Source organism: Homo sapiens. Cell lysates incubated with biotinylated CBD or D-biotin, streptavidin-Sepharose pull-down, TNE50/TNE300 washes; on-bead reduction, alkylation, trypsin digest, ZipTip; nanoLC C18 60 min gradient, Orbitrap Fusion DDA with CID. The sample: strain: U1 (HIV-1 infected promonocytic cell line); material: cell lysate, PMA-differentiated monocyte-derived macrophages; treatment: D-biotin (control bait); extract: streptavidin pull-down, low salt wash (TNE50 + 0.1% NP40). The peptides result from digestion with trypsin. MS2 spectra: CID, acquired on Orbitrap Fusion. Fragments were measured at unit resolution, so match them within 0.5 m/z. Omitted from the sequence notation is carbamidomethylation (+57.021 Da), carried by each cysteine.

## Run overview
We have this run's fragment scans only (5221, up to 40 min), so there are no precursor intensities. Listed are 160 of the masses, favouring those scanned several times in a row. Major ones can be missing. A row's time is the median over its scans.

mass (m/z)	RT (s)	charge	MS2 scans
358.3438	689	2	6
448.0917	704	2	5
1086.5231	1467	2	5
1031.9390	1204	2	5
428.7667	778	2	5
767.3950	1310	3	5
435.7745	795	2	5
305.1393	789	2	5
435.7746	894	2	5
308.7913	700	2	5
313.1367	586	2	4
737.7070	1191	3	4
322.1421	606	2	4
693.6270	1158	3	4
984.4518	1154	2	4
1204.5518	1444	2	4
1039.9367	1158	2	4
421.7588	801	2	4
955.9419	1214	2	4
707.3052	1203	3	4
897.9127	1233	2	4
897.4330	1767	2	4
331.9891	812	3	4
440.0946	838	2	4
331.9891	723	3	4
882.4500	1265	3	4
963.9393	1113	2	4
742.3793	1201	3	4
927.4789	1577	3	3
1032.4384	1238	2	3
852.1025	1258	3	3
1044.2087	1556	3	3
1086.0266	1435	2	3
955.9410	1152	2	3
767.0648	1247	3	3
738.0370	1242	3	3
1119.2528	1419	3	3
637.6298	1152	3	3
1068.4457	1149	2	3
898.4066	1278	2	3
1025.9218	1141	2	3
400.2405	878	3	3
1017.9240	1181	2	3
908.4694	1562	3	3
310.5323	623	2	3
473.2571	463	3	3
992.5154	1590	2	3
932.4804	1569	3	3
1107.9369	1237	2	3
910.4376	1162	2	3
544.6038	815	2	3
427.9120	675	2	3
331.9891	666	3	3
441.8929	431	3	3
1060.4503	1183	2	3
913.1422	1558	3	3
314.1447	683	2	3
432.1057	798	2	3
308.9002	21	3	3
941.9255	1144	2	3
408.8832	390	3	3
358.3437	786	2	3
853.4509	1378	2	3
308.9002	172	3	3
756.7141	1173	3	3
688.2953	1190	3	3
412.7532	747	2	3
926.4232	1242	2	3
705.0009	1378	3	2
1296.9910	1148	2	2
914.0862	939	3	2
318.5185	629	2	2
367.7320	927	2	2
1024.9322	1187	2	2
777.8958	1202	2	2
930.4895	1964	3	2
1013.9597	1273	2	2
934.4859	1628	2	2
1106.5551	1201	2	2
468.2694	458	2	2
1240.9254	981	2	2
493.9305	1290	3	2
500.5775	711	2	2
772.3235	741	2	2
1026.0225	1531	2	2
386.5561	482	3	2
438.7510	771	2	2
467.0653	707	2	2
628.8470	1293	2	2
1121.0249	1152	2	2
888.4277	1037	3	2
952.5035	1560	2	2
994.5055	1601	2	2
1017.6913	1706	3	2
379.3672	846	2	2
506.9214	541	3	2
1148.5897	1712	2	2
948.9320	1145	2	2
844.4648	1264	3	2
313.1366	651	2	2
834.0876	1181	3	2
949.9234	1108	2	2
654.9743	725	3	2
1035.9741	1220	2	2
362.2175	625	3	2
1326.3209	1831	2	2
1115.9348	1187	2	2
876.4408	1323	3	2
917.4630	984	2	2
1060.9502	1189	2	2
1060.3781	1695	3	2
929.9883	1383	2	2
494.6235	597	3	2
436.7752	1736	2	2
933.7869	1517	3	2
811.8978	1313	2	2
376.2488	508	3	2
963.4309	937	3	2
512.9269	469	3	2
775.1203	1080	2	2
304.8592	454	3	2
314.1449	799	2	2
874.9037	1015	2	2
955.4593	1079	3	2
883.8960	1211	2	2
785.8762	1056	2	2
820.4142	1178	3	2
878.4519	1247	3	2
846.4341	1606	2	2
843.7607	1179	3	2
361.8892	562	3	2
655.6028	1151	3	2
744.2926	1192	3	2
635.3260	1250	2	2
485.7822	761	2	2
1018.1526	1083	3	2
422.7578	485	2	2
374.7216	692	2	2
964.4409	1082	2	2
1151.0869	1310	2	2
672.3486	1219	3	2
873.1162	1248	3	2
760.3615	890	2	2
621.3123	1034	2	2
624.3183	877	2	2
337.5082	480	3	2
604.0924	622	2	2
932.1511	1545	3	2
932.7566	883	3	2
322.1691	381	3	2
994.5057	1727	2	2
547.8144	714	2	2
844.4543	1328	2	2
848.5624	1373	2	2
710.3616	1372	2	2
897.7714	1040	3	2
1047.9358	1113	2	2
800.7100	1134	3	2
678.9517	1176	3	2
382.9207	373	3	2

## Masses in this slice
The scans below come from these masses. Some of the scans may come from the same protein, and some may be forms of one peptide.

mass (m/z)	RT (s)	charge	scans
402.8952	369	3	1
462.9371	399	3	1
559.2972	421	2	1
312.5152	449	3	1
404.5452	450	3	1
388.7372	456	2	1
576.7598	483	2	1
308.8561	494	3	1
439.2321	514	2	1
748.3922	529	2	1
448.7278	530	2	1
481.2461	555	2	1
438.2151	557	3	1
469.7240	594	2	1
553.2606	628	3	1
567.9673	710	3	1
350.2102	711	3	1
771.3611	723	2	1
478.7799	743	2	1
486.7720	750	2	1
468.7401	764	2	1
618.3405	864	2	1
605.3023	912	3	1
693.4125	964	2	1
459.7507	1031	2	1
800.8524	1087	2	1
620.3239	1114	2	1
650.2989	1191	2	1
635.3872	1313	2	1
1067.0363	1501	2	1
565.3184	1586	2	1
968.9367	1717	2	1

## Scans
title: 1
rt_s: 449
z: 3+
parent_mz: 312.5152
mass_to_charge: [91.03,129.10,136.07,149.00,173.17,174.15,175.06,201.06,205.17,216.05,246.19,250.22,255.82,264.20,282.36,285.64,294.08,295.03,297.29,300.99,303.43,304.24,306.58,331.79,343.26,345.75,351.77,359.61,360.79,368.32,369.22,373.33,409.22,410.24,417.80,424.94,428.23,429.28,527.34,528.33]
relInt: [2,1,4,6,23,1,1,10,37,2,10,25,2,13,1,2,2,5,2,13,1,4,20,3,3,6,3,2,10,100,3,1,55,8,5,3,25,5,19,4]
Best hit: SLGAVVFSR
Posterior probability: 0.98
From: Protein Mis18-beta (OIP5, O43482)
Assigned peaks:
- 173.17: a2
- 201.06: b2
- 205.17: y3^2
- 264.20: b6^2
- 304.24: y5^2
- 306.58: p-18^3
- 368.32: y7^2
- 409.22: y3
- 424.94: y8^2
- 428.23: b5
- 429.28: b5 M+1
- 527.34: b6
- 528.33: b6 M+1

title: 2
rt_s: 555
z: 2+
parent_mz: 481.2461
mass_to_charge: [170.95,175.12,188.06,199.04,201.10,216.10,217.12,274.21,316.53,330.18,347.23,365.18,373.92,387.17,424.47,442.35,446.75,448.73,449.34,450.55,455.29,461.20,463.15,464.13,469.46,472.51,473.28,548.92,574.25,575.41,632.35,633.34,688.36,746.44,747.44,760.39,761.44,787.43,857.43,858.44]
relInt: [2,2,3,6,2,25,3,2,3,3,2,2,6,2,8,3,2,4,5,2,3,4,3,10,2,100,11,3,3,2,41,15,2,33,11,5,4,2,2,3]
Best hit: NTNPNFVR
Posterior probability: 0.95
From: Myosin-9 (MYH9, P35579) (or a close relative)
Assigned peaks:
- 175.12: y1
- 188.06: a2
- 199.04: b2-17
- 216.10: b2
- 274.21: y2
- 330.18: b3
- 373.92: y6^2
- 424.47: y7^2
- 472.51: p-18^2
- 632.35: y5
- 633.34: y5 M+1
- 688.36: b6
- 746.44: y6
- 747.44: y6 M+1
- 787.43: b7

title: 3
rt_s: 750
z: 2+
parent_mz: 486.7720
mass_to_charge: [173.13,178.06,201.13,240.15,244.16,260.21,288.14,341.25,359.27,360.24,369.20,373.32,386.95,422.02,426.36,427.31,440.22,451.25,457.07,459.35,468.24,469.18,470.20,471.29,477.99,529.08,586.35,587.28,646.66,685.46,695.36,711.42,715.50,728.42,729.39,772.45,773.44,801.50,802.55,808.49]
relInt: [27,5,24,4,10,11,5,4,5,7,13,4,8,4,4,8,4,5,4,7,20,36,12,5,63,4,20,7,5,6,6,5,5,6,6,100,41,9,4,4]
Best hit: TVSVGDGLPK
Posterior probability: 0.99
From: Unconventional myosin-If (MYO1F, O00160)
Assigned peaks:
- 173.13: a2
- 201.13: b2
- 244.16: y2
- 260.21: a3
- 288.14: b3
- 359.27: a4
- 369.20: b4-18
- 426.36: b5-18
- 477.99: p-18^2
- 586.35: y6
- 587.28: y6 M+1
- 685.46: y7
- 711.42: b8-18
- 729.39: b8
- 772.45: y8
- 773.44: y8 M+1
- 808.49: b9-18

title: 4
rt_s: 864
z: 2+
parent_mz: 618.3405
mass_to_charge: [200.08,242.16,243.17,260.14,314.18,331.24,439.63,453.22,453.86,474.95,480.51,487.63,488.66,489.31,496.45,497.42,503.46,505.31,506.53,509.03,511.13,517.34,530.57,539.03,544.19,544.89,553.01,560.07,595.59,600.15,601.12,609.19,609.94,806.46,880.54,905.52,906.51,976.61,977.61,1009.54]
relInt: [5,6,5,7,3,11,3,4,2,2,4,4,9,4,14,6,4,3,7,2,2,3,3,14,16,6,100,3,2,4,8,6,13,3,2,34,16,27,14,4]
Best hit: ILEAHQNVAQL
Posterior probability: 0.99
From: Fermitin family homolog 3 (FERMT3, Q86UX7)
Assigned peaks:
- 242.16: y2-18
- 260.14: y2
- 314.18: y3-17
- 331.24: y3
- 488.66: b9^2
- 496.45: y9-18^2
- 505.31: y9^2
- 553.01: b10^2 or y10-18^2
- 806.46: b7
- 880.54: y8
- 905.52: b8
- 906.51: b8 M+1
- 976.61: b9
- 977.61: b9 M+1
- 1009.54: y9

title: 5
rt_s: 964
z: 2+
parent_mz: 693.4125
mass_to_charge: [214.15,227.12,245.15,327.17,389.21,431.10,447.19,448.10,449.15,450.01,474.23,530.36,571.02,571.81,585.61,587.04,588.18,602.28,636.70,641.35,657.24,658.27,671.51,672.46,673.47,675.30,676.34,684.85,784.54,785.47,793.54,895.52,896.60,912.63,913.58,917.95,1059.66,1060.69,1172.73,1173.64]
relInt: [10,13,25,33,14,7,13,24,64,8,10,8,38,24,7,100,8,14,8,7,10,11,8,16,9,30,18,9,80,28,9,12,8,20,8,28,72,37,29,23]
Best hit: NVIFQPVAELKK
Posterior probability: 0.99
From: ATP-dependent 6-phosphofructokinase, platelet type (PFKP, Q01813)
Assigned peaks:
- 214.15: b2
- 327.17: b3
- 474.23: b4
- 530.36: y9^2
- 587.04: y10^2
- 602.28: b5
- 636.70: y11^2
- 784.54: y7
- 785.47: y7 M+1
- 895.52: y8-17
- 896.60: y8-17 M+1
- 912.63: y8
- 913.58: y8 M+1
- 1059.66: y9
- 1060.69: y9 M+1
- 1172.73: y10
- 1173.64: y10 M+1

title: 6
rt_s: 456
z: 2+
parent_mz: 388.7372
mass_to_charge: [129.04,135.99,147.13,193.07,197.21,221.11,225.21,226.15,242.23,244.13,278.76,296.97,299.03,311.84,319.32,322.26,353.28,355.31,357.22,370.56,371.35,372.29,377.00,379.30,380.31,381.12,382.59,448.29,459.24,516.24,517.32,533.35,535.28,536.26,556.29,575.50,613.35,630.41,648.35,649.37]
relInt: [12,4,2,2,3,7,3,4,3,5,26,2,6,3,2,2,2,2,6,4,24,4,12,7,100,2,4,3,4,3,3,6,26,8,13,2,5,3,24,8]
Best hit: KISGFPK
Posterior probability: 0.90
Alternatives: KLSGFPK 0.05
These differ only by I and L, which have the same mass.
From: L-lactate dehydrogenase A chain (LDHA, P00338) (or a close relative)
Assigned peaks (first sequence):
- 129.04: y1-18
- 147.13: y1
- 225.21: b2-17
- 226.15: y2-18
- 242.23: b2
- 244.13: y2
- 448.29: y4
- 516.24: b5-17
- 517.32: y5-18
- 533.35: b5
- 535.28: y5
- 536.26: y5 M+1
- 613.35: b6-17
- 648.35: y6
- 649.37: y6 M+1

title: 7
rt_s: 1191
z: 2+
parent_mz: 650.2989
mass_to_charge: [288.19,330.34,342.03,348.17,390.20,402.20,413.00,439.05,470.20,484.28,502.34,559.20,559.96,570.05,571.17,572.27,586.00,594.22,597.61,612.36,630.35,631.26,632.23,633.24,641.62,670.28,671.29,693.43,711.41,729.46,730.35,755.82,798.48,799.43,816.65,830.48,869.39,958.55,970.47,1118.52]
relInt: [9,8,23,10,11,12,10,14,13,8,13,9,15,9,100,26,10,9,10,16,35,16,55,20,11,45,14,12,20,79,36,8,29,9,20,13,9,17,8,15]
Best hit: DLTTAGAVTQCY
Posterior probability: 0.99
From: Large ribosomal subunit protein eL20 (RPL18A, Q02543)
Assigned peaks:
- 330.34: b3
- 342.03: y2
- 470.20: y3
- 484.28: b5-18
- 502.34: b5
- 559.20: b6
- 571.17: y4
- 572.27: y4 M+1
- 612.36: b7-18
- 630.35: b7
- 631.26: b7 M+1
- 641.62: p-18^2
- 670.28: y5
- 671.29: y5 M+1
- 711.41: b8-18
- 729.46: b8
- 730.35: b8 M+1
- 798.48: y7
- 799.43: y7 M+1
- 830.48: b9
- 869.39: y8
- 958.55: b10
- 970.47: y9
- 1118.52: b11

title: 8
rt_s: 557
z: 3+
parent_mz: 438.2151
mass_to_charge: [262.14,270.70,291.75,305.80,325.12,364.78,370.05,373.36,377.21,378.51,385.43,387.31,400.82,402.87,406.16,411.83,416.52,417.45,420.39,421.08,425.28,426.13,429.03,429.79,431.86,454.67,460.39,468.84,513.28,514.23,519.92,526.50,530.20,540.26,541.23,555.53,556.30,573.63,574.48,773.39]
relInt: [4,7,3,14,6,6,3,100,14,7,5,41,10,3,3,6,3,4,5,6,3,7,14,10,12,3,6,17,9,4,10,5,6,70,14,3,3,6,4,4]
Best hit: LRENPYYDSR
Posterior probability: 0.99
From: Clathrin heavy chain 1 (CLTC, Q00610)
Assigned peaks:
- 262.14: y2
- 305.80: b5^2
- 377.21: y3
- 387.31: b6^2
- 400.82: y6^2 or y9^3
- 468.84: b7^2
- 513.28: b4
- 514.23: b4 M+1
- 526.50: b8^2
- 540.26: y4
- 541.23: y4 M+1
- 773.39: b6

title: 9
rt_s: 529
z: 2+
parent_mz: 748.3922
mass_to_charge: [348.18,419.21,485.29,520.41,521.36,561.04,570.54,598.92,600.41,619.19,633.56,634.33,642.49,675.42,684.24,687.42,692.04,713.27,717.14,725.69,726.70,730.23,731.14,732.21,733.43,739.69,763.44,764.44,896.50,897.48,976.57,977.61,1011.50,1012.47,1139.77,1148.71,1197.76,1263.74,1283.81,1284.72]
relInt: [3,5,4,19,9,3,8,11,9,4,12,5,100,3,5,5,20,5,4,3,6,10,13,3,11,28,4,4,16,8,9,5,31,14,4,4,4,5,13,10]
Best hit: IVSGKDYNVTANSK
Posterior probability: 0.99
From: L-lactate dehydrogenase A chain (LDHA, P00338)
Assigned peaks:
- 348.18: y3
- 419.21: y4
- 485.29: b5
- 520.41: y5
- 521.36: y5 M+1
- 570.54: y10^2
- 598.92: y11^2
- 600.41: b6
- 633.56: y12-18^2
- 642.49: y12^2
- 675.42: b13^2
- 692.04: y13^2
- 733.43: y7
- 739.69: p-18^2
- 763.44: b7
- 896.50: y8
- 897.48: y8 M+1
- 976.57: b9
- 977.61: b9 M+1
- 1011.50: y9
- 1012.47: y9 M+1
- 1139.77: y10
- 1148.71: b11
- 1283.81: y12
- 1284.72: y12 M+1

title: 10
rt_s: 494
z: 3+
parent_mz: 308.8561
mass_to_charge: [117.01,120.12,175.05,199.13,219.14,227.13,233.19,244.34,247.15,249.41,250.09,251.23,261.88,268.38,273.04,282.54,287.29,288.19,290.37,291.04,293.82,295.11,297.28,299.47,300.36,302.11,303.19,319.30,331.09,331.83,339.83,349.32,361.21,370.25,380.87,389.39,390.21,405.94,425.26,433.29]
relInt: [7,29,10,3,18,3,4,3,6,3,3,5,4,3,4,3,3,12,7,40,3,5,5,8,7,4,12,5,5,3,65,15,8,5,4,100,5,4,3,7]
Best hit: FVRPHIR
Posterior probability: 0.99
From: Cytoplasmic dynein 1 heavy chain 1 (DYNC1H1, Q14204)
Assigned peaks:
- 120.12: F immonium
- 175.05: y1
- 219.14: a2
- 247.15: b2
- 288.19: y2
- 303.19: p-18^3
- 339.83: y5^2
- 389.39: y6^2
- 425.26: y3

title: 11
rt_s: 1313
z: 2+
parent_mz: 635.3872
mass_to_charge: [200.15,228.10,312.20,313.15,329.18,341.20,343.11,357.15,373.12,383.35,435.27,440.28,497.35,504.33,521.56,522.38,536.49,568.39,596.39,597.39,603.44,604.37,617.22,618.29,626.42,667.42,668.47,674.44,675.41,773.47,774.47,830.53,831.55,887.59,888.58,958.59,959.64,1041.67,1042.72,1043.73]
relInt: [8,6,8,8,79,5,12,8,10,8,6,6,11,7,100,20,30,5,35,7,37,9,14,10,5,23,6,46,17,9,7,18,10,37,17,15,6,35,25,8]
Best hit: VVLAGGVAPALFR
Posterior probability: 0.99
From: Fermitin family homolog 3 (FERMT3, Q86UX7)
Assigned peaks:
- 312.20: b3
- 383.35: b4
- 435.27: y3
- 440.28: b5
- 497.35: b6
- 536.49: y11^2
- 568.39: a7
- 596.39: b7
- 597.39: b7 M+1
- 603.44: y5
- 604.37: y5 M+1
- 626.42: p-18^2
- 667.42: b8
- 668.47: b8 M+1
- 674.44: y6
- 675.41: y6 M+1
- 773.47: y7
- 830.53: y8
- 831.55: y8 M+1
- 887.59: y9
- 888.58: y9 M+1
- 958.59: y10
- 959.64: y10 M+1

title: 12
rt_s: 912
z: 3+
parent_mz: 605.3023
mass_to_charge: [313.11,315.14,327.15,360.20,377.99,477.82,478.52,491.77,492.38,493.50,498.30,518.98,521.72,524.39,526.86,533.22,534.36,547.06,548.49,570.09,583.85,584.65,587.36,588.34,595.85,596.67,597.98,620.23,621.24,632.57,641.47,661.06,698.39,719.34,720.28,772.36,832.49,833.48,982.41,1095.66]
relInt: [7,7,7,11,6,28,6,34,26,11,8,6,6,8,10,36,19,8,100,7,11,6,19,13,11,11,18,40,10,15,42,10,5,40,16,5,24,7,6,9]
Best hit: AAFHPTM(ox)PLIVSGADDR
Posterior probability: 0.90
From: Coatomer subunit alpha (COPA, P53621)
Assigned peaks:
- 313.11: b6^2
- 360.20: y7^2
- 491.77: b9^2
- 521.72: y10^2
- 524.39: b5
- 533.22: y5
- 548.49: b10^2
- 597.98: b11^2
- 620.23: y6
- 621.24: y6 M+1
- 632.57: b12-18^2
- 641.47: b12^2
- 661.06: b13-18^2
- 719.34: y7
- 720.28: y7 M+1
- 772.36: b7
- 832.49: y8
- 833.48: y8 M+1
- 982.41: b9
- 1095.66: b10

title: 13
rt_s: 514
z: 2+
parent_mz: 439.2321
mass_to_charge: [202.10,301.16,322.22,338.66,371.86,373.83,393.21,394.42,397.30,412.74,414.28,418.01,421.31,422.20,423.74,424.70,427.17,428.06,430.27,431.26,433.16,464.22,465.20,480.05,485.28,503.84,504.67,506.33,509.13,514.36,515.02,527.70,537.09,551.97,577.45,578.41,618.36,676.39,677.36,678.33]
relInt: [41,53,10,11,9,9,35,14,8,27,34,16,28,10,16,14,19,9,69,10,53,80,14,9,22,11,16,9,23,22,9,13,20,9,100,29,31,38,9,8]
Best hit: SNVLAAM(ox)R
Posterior probability: 0.99
From: Large ribosomal subunit protein eL36 (RPL36, Q9Y3U8)
Assigned peaks:
- 202.10: b2
- 301.16: b3
- 322.22: y2
- 338.66: y6^2
- 393.21: y3
- 414.28: b4
- 430.27: p-18^2
- 464.22: y4
- 465.20: y4 M+1
- 485.28: b5
- 577.45: y5
- 578.41: y5 M+1
- 676.39: y6
- 677.36: y6 M+1

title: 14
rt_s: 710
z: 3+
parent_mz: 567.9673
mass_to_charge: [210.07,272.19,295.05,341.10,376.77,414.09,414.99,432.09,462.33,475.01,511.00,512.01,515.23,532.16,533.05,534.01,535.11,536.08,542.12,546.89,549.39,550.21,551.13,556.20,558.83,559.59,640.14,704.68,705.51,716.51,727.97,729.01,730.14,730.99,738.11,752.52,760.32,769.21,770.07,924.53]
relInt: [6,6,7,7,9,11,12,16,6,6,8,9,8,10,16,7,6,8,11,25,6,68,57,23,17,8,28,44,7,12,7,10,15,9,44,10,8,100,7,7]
Best hit: VKPLLQVSRQEEEM(ox)
Posterior probability: 0.99
From: Myosin-9 (MYH9, P35579)
Assigned peaks:
- 210.07: b2-18
- 295.05: y2
- 640.14: b11^2
- 704.68: b12^2
- 729.01: y12-18^2
- 738.11: y12^2
- 769.21: b13^2
- 924.53: y7

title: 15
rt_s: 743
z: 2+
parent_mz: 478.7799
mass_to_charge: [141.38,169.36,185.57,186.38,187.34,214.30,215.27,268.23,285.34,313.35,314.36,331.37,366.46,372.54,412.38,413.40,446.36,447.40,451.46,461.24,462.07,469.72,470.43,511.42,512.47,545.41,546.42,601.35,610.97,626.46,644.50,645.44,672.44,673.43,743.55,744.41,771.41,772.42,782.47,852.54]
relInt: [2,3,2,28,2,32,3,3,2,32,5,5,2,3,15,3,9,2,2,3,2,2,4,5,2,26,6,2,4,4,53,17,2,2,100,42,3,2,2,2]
Best hit: NVVVVDGVR
Posterior probability: 0.99
From: Trifunctional enzyme subunit beta, mitochondrial (HADHB, P55084)
Assigned peaks:
- 186.38: a2
- 214.30: b2
- 285.34: a3
- 313.35: b3 or y3-18
- 331.37: y3
- 372.54: y7^2
- 412.38: b4
- 413.40: b4 M+1
- 446.36: y4
- 447.40: y4 M+1
- 511.42: b5
- 512.47: b5 M+1
- 545.41: y5
- 546.42: y5 M+1
- 644.50: y6
- 645.44: y6 M+1
- 743.55: y7
- 744.41: y7 M+1
- 782.47: b8

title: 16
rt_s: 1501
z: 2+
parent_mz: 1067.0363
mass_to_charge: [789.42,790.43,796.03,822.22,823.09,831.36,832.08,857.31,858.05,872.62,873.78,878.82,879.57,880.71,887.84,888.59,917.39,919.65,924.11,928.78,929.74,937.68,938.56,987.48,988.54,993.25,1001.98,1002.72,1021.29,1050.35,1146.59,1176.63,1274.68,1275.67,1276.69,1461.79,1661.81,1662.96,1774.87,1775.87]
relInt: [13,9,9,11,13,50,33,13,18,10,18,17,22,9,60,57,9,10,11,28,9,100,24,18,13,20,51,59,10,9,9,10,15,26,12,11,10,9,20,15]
Best hit: SGFEPASLKEEVGEEAIVEL
Posterior probability: 0.70
From: Myosin-9 (MYH9, P35579), if the peptide is right
Assigned peaks:
- 789.42: b8
- 831.36: b16^2
- 887.84: b17^2
- 917.39: b9
- 1001.98: b19^2
- 1274.68: b12

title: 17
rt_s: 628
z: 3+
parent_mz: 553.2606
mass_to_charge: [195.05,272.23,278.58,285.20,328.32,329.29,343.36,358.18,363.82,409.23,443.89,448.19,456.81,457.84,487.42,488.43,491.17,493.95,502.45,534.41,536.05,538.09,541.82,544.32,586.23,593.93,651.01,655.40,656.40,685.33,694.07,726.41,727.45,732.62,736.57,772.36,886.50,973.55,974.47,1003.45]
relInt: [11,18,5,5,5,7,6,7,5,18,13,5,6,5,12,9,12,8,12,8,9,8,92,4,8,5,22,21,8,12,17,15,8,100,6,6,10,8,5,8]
Best hit: GHYNNVSCAVFHPR
Posterior probability: 0.99
From: Coatomer subunit alpha (COPA, P53621)
Assigned peaks:
- 195.05: b2
- 272.23: y2
- 328.32: y5^2
- 343.36: b6^2
- 358.18: b3
- 363.82: y6^2
- 409.23: y3
- 443.89: y7^2
- 487.42: y8^2
- 502.45: b9^2
- 534.41: y13^3
- 586.23: b5
- 593.93: y10^2
- 651.01: y11^2
- 655.40: y5
- 656.40: y5 M+1
- 685.33: b6
- 694.07: b12^2
- 726.41: y6
- 727.45: y6 M+1
- 732.62: y12^2
- 772.36: b7
- 886.50: y7
- 973.55: y8
- 974.47: y8 M+1
- 1003.45: b9

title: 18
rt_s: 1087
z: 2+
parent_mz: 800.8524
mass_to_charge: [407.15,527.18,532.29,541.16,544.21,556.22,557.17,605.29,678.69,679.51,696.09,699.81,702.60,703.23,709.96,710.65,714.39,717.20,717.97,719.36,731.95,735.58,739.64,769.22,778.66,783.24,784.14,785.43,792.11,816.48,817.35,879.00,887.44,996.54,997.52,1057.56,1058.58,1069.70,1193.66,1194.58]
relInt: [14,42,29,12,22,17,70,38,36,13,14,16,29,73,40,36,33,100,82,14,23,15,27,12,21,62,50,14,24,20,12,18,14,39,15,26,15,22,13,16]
Best hit: TPENYPNAGLTM(ox)NY
Posterior probability: 0.80
From: Plasminogen (PLG, P00747), if the peptide is right
Assigned peaks:
- 544.21: y4
- 605.29: b5
- 714.39: y6
- 785.43: y7
- 792.11: p-18^2
- 816.48: b7
- 817.35: b7 M+1
- 887.44: b8
- 996.54: y9
- 997.52: y9 M+1
- 1057.56: b10
- 1058.58: b10 M+1

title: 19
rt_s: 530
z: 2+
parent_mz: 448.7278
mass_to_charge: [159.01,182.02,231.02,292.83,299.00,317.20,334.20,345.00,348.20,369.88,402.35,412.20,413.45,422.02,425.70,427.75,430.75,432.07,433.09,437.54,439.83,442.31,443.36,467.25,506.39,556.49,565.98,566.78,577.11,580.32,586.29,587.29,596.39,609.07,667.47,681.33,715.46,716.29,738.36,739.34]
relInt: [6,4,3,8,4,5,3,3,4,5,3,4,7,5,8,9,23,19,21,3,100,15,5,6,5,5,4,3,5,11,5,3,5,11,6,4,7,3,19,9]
Best hit: ASGTLREY
Posterior probability: 0.99
From: Large ribosomal subunit protein eL20 (RPL18A, Q02543)
Assigned peaks:
- 159.01: b2
- 182.02: y1
- 317.20: b4
- 412.20: b5-18
- 439.83: p-18^2
- 467.25: y3
- 580.32: y4
- 586.29: b6
- 681.33: y5
- 715.46: b7
- 716.29: b7 M+1
- 738.36: y6
- 739.34: y6 M+1

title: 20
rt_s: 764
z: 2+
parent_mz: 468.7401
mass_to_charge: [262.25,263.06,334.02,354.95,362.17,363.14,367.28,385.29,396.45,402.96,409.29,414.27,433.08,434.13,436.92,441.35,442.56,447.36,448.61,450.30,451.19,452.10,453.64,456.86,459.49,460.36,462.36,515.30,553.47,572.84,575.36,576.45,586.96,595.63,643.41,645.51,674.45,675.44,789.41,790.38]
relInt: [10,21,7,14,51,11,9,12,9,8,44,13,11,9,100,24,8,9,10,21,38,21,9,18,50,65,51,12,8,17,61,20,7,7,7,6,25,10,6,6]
Best hit: M(ox)DVISIDK
Posterior probability: 0.99
From: Small ribosomal subunit protein eS4, X isoform (RPS4X, P62701)
Assigned peaks:
- 262.25: y2
- 263.06: b2
- 362.17: b3
- 363.14: b3 M+1
- 459.49: p-18^2
- 462.36: y4
- 575.36: y5
- 576.45: y5 M+1
- 674.45: y6
- 789.41: y7
- 790.38: b7

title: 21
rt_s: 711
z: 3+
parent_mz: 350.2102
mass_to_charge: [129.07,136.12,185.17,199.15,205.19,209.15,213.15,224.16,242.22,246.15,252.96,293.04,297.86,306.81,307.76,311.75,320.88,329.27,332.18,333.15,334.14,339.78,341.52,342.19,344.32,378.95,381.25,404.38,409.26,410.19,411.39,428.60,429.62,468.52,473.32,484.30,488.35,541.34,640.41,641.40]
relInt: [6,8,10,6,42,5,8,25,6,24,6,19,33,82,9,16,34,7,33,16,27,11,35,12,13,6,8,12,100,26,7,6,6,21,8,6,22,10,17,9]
Best hit: LKIEGVYAR
Posterior probability: 0.99
From: Large ribosomal subunit protein eL33 (RPL35A, P18077)
Assigned peaks:
- 136.12: Y immonium
- 205.19: y3^2
- 224.16: b2-18
- 242.22: b2
- 246.15: y2
- 311.75: b6-18^2
- 320.88: b6^2
- 344.32: p-18^3
- 404.38: y7^2
- 409.26: y3
- 410.19: y3 M+1
- 468.52: y8^2
- 484.30: b4
- 541.34: b5
- 640.41: b6
- 641.40: b6 M+1

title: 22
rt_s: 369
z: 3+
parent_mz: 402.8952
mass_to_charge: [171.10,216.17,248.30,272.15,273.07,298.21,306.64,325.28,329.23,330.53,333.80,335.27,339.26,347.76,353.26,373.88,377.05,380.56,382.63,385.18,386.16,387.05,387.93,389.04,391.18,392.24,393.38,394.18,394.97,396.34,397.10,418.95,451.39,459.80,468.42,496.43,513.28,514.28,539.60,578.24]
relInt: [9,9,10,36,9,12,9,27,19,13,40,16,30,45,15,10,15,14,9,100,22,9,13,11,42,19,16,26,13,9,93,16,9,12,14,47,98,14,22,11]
Best hit: SKHQNVQLPR
Posterior probability: 0.99
From: Polypyrimidine tract-binding protein 1 (PTBP1, P26599)
Assigned peaks:
- 216.17: b2
- 272.15: y2
- 306.64: y5^2
- 347.76: b6^2
- 353.26: b3
- 385.18: y3
- 386.16: y3 M+1
- 397.10: p-18^3
- 468.42: b8^2
- 496.43: y8^2
- 513.28: y4
- 514.28: y4 M+1

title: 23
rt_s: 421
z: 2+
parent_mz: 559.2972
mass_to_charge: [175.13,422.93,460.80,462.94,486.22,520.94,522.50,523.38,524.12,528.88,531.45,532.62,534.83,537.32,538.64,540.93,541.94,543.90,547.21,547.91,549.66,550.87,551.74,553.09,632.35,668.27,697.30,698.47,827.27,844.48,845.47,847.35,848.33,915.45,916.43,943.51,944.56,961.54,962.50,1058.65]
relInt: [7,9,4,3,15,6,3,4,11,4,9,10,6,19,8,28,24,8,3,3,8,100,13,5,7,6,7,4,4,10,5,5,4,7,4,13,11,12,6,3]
Against scan 2, the neutral mass is about 156.10 Da heavier. Shared peaks include that scan's y1 and y5. Shifted by that mass: that scan's b3 to 486.22 (b4 here), b6 to 844.48 (b7 here), b7 to 943.51 (b8 here).
Best hit: RNTNPNFVR
Posterior probability: 0.99
From: Myosin-9 (MYH9, P35579) (or a close relative)
Assigned peaks:
- 175.13: y1
- 422.93: b7^2
- 486.22: b4
- 632.35: y5
- 697.30: b6
- 844.48: b7
- 845.47: b7 M+1
- 847.35: y7
- 848.33: y7 M+1
- 915.45: a8
- 943.51: b8
- 961.54: y8
- 962.50: y8 M+1

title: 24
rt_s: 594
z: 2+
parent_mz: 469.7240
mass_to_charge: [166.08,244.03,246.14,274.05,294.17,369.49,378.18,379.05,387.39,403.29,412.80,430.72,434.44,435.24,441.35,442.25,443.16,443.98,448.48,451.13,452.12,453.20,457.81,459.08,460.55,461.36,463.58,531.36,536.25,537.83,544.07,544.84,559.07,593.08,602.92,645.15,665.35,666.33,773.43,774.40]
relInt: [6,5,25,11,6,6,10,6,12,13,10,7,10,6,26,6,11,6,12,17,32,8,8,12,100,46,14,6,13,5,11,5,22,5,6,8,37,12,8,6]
Best hit: CIEGGQKF
Posterior probability: 0.98
From: Pleckstrin (PLEK, P08567)
Assigned peaks:
- 166.08: y1
- 246.14: a2
- 274.05: b2
- 294.17: y2
- 387.39: b7^2
- 403.29: b3
- 460.55: p-18^2
- 536.25: y5
- 645.15: b6
- 665.35: y6
- 666.33: y6 M+1
- 773.43: b7

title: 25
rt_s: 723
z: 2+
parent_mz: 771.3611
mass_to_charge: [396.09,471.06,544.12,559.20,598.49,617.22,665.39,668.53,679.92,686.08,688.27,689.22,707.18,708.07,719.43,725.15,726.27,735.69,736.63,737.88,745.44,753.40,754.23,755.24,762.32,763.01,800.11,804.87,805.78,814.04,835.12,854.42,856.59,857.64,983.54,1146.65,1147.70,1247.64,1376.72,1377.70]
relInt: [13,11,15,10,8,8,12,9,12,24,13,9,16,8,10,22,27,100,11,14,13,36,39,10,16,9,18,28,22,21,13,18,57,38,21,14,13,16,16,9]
Best hit: KVEQLQQEYTEM(ox)
Posterior probability: 0.99
From: E3 ubiquitin/ISG15 ligase TRIM25 (TRIM25, Q14258)
Assigned peaks:
- 396.09: y3
- 559.20: y4
- 598.49: b5
- 688.27: y5
- 726.27: b6
- 762.32: p-18^2
- 854.42: b7
- 983.54: b8
- 1146.65: b9
- 1247.64: b10
- 1376.72: b11
- 1377.70: b11 M+1

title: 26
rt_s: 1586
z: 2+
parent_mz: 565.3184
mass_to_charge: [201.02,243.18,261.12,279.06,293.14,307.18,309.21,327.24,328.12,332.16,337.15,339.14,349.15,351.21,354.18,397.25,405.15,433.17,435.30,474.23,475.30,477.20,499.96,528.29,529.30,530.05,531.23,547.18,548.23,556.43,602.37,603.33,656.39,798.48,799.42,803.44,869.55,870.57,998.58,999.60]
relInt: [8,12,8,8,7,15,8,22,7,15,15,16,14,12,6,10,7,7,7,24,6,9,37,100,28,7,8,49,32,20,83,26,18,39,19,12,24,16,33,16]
Against scan 5, the neutral mass is about 256.19 Da lighter. Recurring here: scan 5's b3, b4 and b5. Moved by the same mass: that scan's y7 to 528.29 (y5 here), y8 to 656.39 (y6 here), y9 to 803.44 (y7 here).
Best hit: NVIFQPVAEL
Posterior probability: 0.99
From: ATP-dependent 6-phosphofructokinase, platelet type (PFKP, Q01813)
Assigned peaks:
- 243.18: y2-18
- 261.12: y2
- 309.21: b3-18
- 327.24: b3
- 332.16: y3
- 474.23: b4
- 475.30: b4 M+1
- 528.29: y5
- 529.30: y5 M+1
- 556.43: p-18^2
- 602.37: b5
- 603.33: b5 M+1
- 656.39: y6
- 798.48: b7
- 799.42: b7 M+1
- 803.44: y7
- 869.55: b8
- 870.57: b8 M+1
- 998.58: b9
- 999.60: b9 M+1

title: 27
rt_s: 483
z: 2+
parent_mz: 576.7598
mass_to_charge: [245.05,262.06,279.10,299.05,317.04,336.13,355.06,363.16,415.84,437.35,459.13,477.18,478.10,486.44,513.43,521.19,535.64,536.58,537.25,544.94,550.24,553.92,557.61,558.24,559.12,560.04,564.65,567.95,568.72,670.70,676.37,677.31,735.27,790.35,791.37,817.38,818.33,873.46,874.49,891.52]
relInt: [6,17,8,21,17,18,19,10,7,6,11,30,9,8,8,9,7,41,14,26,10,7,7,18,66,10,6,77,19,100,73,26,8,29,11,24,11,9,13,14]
Best hit: M(ox)NTNPSRGPY
Posterior probability: 0.99
From: Large ribosomal subunit protein uL13 (RPL13A, P40429)
Assigned peaks:
- 245.05: b2-17
- 262.06: b2
- 279.10: y2
- 336.13: y3
- 363.16: b3
- 437.35: y8-18^2
- 459.13: b4-18
- 477.18: b4
- 478.10: b4 M+1
- 486.44: b9^2
- 567.95: p-18^2
- 676.37: y6
- 677.31: y6 M+1
- 790.35: y7
- 791.37: y7 M+1
- 817.38: b7
- 818.33: b7 M+1
- 873.46: y8-18
- 874.49: b8
- 891.52: y8

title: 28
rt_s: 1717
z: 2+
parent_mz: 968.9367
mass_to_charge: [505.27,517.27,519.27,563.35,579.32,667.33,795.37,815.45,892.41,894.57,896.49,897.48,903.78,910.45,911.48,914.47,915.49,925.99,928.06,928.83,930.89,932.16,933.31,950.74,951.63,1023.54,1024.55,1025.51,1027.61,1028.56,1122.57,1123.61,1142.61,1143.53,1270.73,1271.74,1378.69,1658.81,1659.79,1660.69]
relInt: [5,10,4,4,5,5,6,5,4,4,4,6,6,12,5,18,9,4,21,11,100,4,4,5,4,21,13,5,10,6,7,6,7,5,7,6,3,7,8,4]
Best hit: AEGSDVANAVLDGADCIM(ox)L
Posterior probability: 0.90
From: Pyruvate kinase PKM (PKM, P14618)
Assigned peaks:
- 667.33: y5
- 795.37: y7
- 815.45: b9
- 892.41: y8-18
- 896.49: b10-18
- 897.48: b10-17
- 910.45: y8
- 911.48: y8 M+1
- 914.47: b10
- 915.49: b10 M+1
- 1023.54: y9
- 1024.55: y9 M+1
- 1027.61: b11
- 1028.56: b11 M+1
- 1122.57: y10
- 1142.61: b12
- 1143.53: b12 M+1
- 1270.73: b14
- 1271.74: b14 M+1
- 1378.69: y13
- 1658.81: b17
- 1659.79: b17 M+1

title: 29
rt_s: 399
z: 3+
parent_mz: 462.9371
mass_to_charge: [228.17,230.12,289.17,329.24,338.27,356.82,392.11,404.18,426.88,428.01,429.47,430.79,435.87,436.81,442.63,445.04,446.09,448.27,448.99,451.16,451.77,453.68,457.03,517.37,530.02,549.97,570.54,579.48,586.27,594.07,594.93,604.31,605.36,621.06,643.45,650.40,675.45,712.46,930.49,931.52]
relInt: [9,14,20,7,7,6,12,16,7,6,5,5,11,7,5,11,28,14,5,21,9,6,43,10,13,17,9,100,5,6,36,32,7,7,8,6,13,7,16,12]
Best hit: TKVKPSAASIDAAK
Posterior probability: 0.99
From: Streptavidin (P22629, Streptomyces avidinii), a common contaminant
Assigned peaks:
- 230.12: b2
- 289.17: y3
- 329.24: b3
- 338.27: y7^2
- 356.82: b7^2
- 392.11: b8^2
- 404.18: y4
- 426.88: b9-18^2
- 435.87: b9^2
- 457.03: p-18^3
- 517.37: y5
- 530.02: y11^2
- 549.97: b11^2
- 570.54: y12-18^2
- 579.48: y12^2
- 586.27: y6-18
- 604.31: y6
- 605.36: y6 M+1
- 621.06: b13^2
- 643.45: y13^2
- 675.45: y7
- 712.46: b7
- 930.49: y10
- 931.52: y10 M+1

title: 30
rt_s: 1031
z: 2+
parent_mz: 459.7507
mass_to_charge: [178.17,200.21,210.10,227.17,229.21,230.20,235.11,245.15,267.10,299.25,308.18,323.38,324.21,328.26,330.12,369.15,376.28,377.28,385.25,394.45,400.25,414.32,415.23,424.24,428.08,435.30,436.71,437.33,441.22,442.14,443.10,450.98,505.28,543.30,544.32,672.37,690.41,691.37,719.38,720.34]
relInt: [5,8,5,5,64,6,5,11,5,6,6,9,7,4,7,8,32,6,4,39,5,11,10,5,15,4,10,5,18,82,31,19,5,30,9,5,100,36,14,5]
Best hit: AKVDEFPL
Posterior probability: 0.99
From: Large ribosomal subunit protein uL16 (RPL10, P27635) (or a close relative)
Assigned peaks:
- 200.21: b2
- 229.21: y2
- 299.25: b3
- 376.28: y3
- 377.28: y3 M+1
- 394.45: b7^2
- 414.32: b4
- 424.24: y7^2
- 450.98: p-18^2
- 505.28: y4
- 543.30: b5
- 544.32: b5 M+1
- 672.37: b6-18
- 690.41: b6
- 691.37: b6 M+1
- 719.38: y6
- 720.34: y6 M+1

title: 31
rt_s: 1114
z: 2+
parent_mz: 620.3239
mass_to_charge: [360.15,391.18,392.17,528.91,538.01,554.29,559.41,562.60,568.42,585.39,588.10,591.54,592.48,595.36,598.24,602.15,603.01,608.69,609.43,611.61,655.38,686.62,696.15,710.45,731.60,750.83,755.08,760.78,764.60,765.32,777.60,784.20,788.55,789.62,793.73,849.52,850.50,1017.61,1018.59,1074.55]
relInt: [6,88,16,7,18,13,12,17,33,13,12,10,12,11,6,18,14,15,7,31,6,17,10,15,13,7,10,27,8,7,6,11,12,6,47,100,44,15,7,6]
Best hit: VRTDITYPAGF
Posterior probability: 0.99
From: Small ribosomal subunit protein eS4, X isoform (RPS4X, P62701)
Assigned peaks:
- 391.18: y4
- 392.17: y4 M+1
- 538.01: b10^2
- 554.29: y5
- 585.39: b5
- 611.61: p-18^2
- 655.38: y6
- 849.52: b7
- 850.50: b7 M+1
- 1017.61: b9
- 1018.59: b9 M+1
- 1074.55: b10

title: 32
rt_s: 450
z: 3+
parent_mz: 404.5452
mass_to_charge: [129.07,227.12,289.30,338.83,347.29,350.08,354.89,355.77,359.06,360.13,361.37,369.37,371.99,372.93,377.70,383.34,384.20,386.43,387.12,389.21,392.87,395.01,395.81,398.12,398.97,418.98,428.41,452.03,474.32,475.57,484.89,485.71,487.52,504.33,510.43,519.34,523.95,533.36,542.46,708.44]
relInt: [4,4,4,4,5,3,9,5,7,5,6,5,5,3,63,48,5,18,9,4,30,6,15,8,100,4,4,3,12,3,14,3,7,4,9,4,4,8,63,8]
Best hit: KDLM(ox)PHDLAR
Posterior probability: 0.99
From: Trifunctional enzyme subunit beta, mitochondrial (HADHB, P55084)
Assigned peaks:
- 227.12: b2-17
- 354.89: y6^2
- 398.97: p-18^3
- 428.41: y7^2
- 474.32: y4
- 484.89: y8^2
- 504.33: b4
- 510.43: b9-18^2
- 519.34: b9^2
- 533.36: y9-18^2
- 542.46: y9^2
- 708.44: y6

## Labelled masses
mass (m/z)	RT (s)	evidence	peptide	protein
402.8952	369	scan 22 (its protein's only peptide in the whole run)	SKHQNVQLPR	PTBP1 (rests on one peptide)
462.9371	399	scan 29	TKVKPSAASIDAAK	Streptavidin (P22629) of Streptomyces avidinii, a contaminant
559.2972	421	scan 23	RNTNPNFVR	MYH9 (or a close relative)
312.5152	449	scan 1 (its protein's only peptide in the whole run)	SLGAVVFSR	OIP5 (rests on one peptide)
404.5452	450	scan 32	KDLM(ox)PHDLAR	HADHB
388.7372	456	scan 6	KISGFPK	LDHA (or a close relative)
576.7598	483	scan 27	M(ox)NTNPSRGPY	RPL13A
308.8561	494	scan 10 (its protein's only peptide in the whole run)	FVRPHIR	DYNC1H1 (rests on one peptide)
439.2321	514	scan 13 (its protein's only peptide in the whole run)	SNVLAAM(ox)R	RPL36 (rests on one peptide)
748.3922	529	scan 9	IVSGKDYNVTANSK	LDHA
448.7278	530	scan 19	ASGTLREY	RPL18A
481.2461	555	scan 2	NTNPNFVR	MYH9 (or a close relative)
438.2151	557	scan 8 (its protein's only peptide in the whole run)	LRENPYYDSR	CLTC (rests on one peptide)
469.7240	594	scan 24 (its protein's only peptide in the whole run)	CIEGGQKF	PLEK (rests on one peptide)
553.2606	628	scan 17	GHYNNVSCAVFHPR	COPA
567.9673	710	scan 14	VKPLLQVSRQEEEM(ox)	MYH9
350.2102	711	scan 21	LKIEGVYAR	RPL35A
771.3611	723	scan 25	KVEQLQQEYTEM(ox)	TRIM25
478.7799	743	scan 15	NVVVVDGVR	HADHB
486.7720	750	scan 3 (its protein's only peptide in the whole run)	TVSVGDGLPK	MYO1F (rests on one peptide)
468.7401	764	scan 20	M(ox)DVISIDK	RPS4X
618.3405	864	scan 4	ILEAHQNVAQL	FERMT3
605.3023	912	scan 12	AAFHPTM(ox)PLIVSGADDR	COPA
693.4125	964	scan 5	NVIFQPVAELKK	PFKP
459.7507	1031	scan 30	AKVDEFPL	RPL10 (or a close relative)
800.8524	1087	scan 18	TPENYPNAGLTM(ox)NY (uncertain)	PLG, if the peptide is right
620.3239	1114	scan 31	VRTDITYPAGF	RPS4X
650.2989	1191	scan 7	DLTTAGAVTQCY	RPL18A
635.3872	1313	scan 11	VVLAGGVAPALFR	FERMT3
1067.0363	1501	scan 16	SGFEPASLKEEVGEEAIVEL (uncertain)	MYH9, if the peptide is right
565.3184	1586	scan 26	NVIFQPVAEL	PFKP
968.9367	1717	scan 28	AEGSDVANAVLDGADCIM(ox)L	PKM

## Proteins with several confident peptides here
- Scans 2, 14 and 23: 3 peptides of Myosin-9 (MYH9, P35579). These scans cover residues 662-670 and 834-847 of its 1960 residues. 2 of the peptides could also come from a close relative. Scan 16 may belong here too.
- Scans 4 and 11: 2 peptides of Fermitin family homolog 3 (FERMT3, Q86UX7). These scans cover residues 167-179 and 524-534 of its 667 residues.
- Scans 5 and 26: 2 peptides of ATP-dependent 6-phosphofructokinase, platelet type (PFKP, Q01813). These scans cover residues 726-737 of its 784 residues.
- Scans 6 and 9: 2 peptides of L-lactate dehydrogenase A chain (LDHA, P00338). These scans cover residues 77-90 and 149-155 of its 332 residues. 1 of the peptides could also come from a close relative.
- Scans 7 and 19: 2 peptides of Large ribosomal subunit protein eL20 (RPL18A, Q02543). These scans cover residues 3-10 and 99-110 of its 176 residues.
- Scans 12 and 17: 2 peptides of Coatomer subunit alpha (COPA, P53621). These scans cover residues 211-227 and 247-260 of its 1224 residues.
- Scans 15 and 32: 2 peptides of Trifunctional enzyme subunit beta, mitochondrial (HADHB, P55084). These scans cover residues 53-61 and 72-81 of its 474 residues.
- Scans 20 and 31: 2 peptides of Small ribosomal subunit protein eS4, X isoform (RPS4X, P62701). These scans cover residues 76-94 of its 263 residues.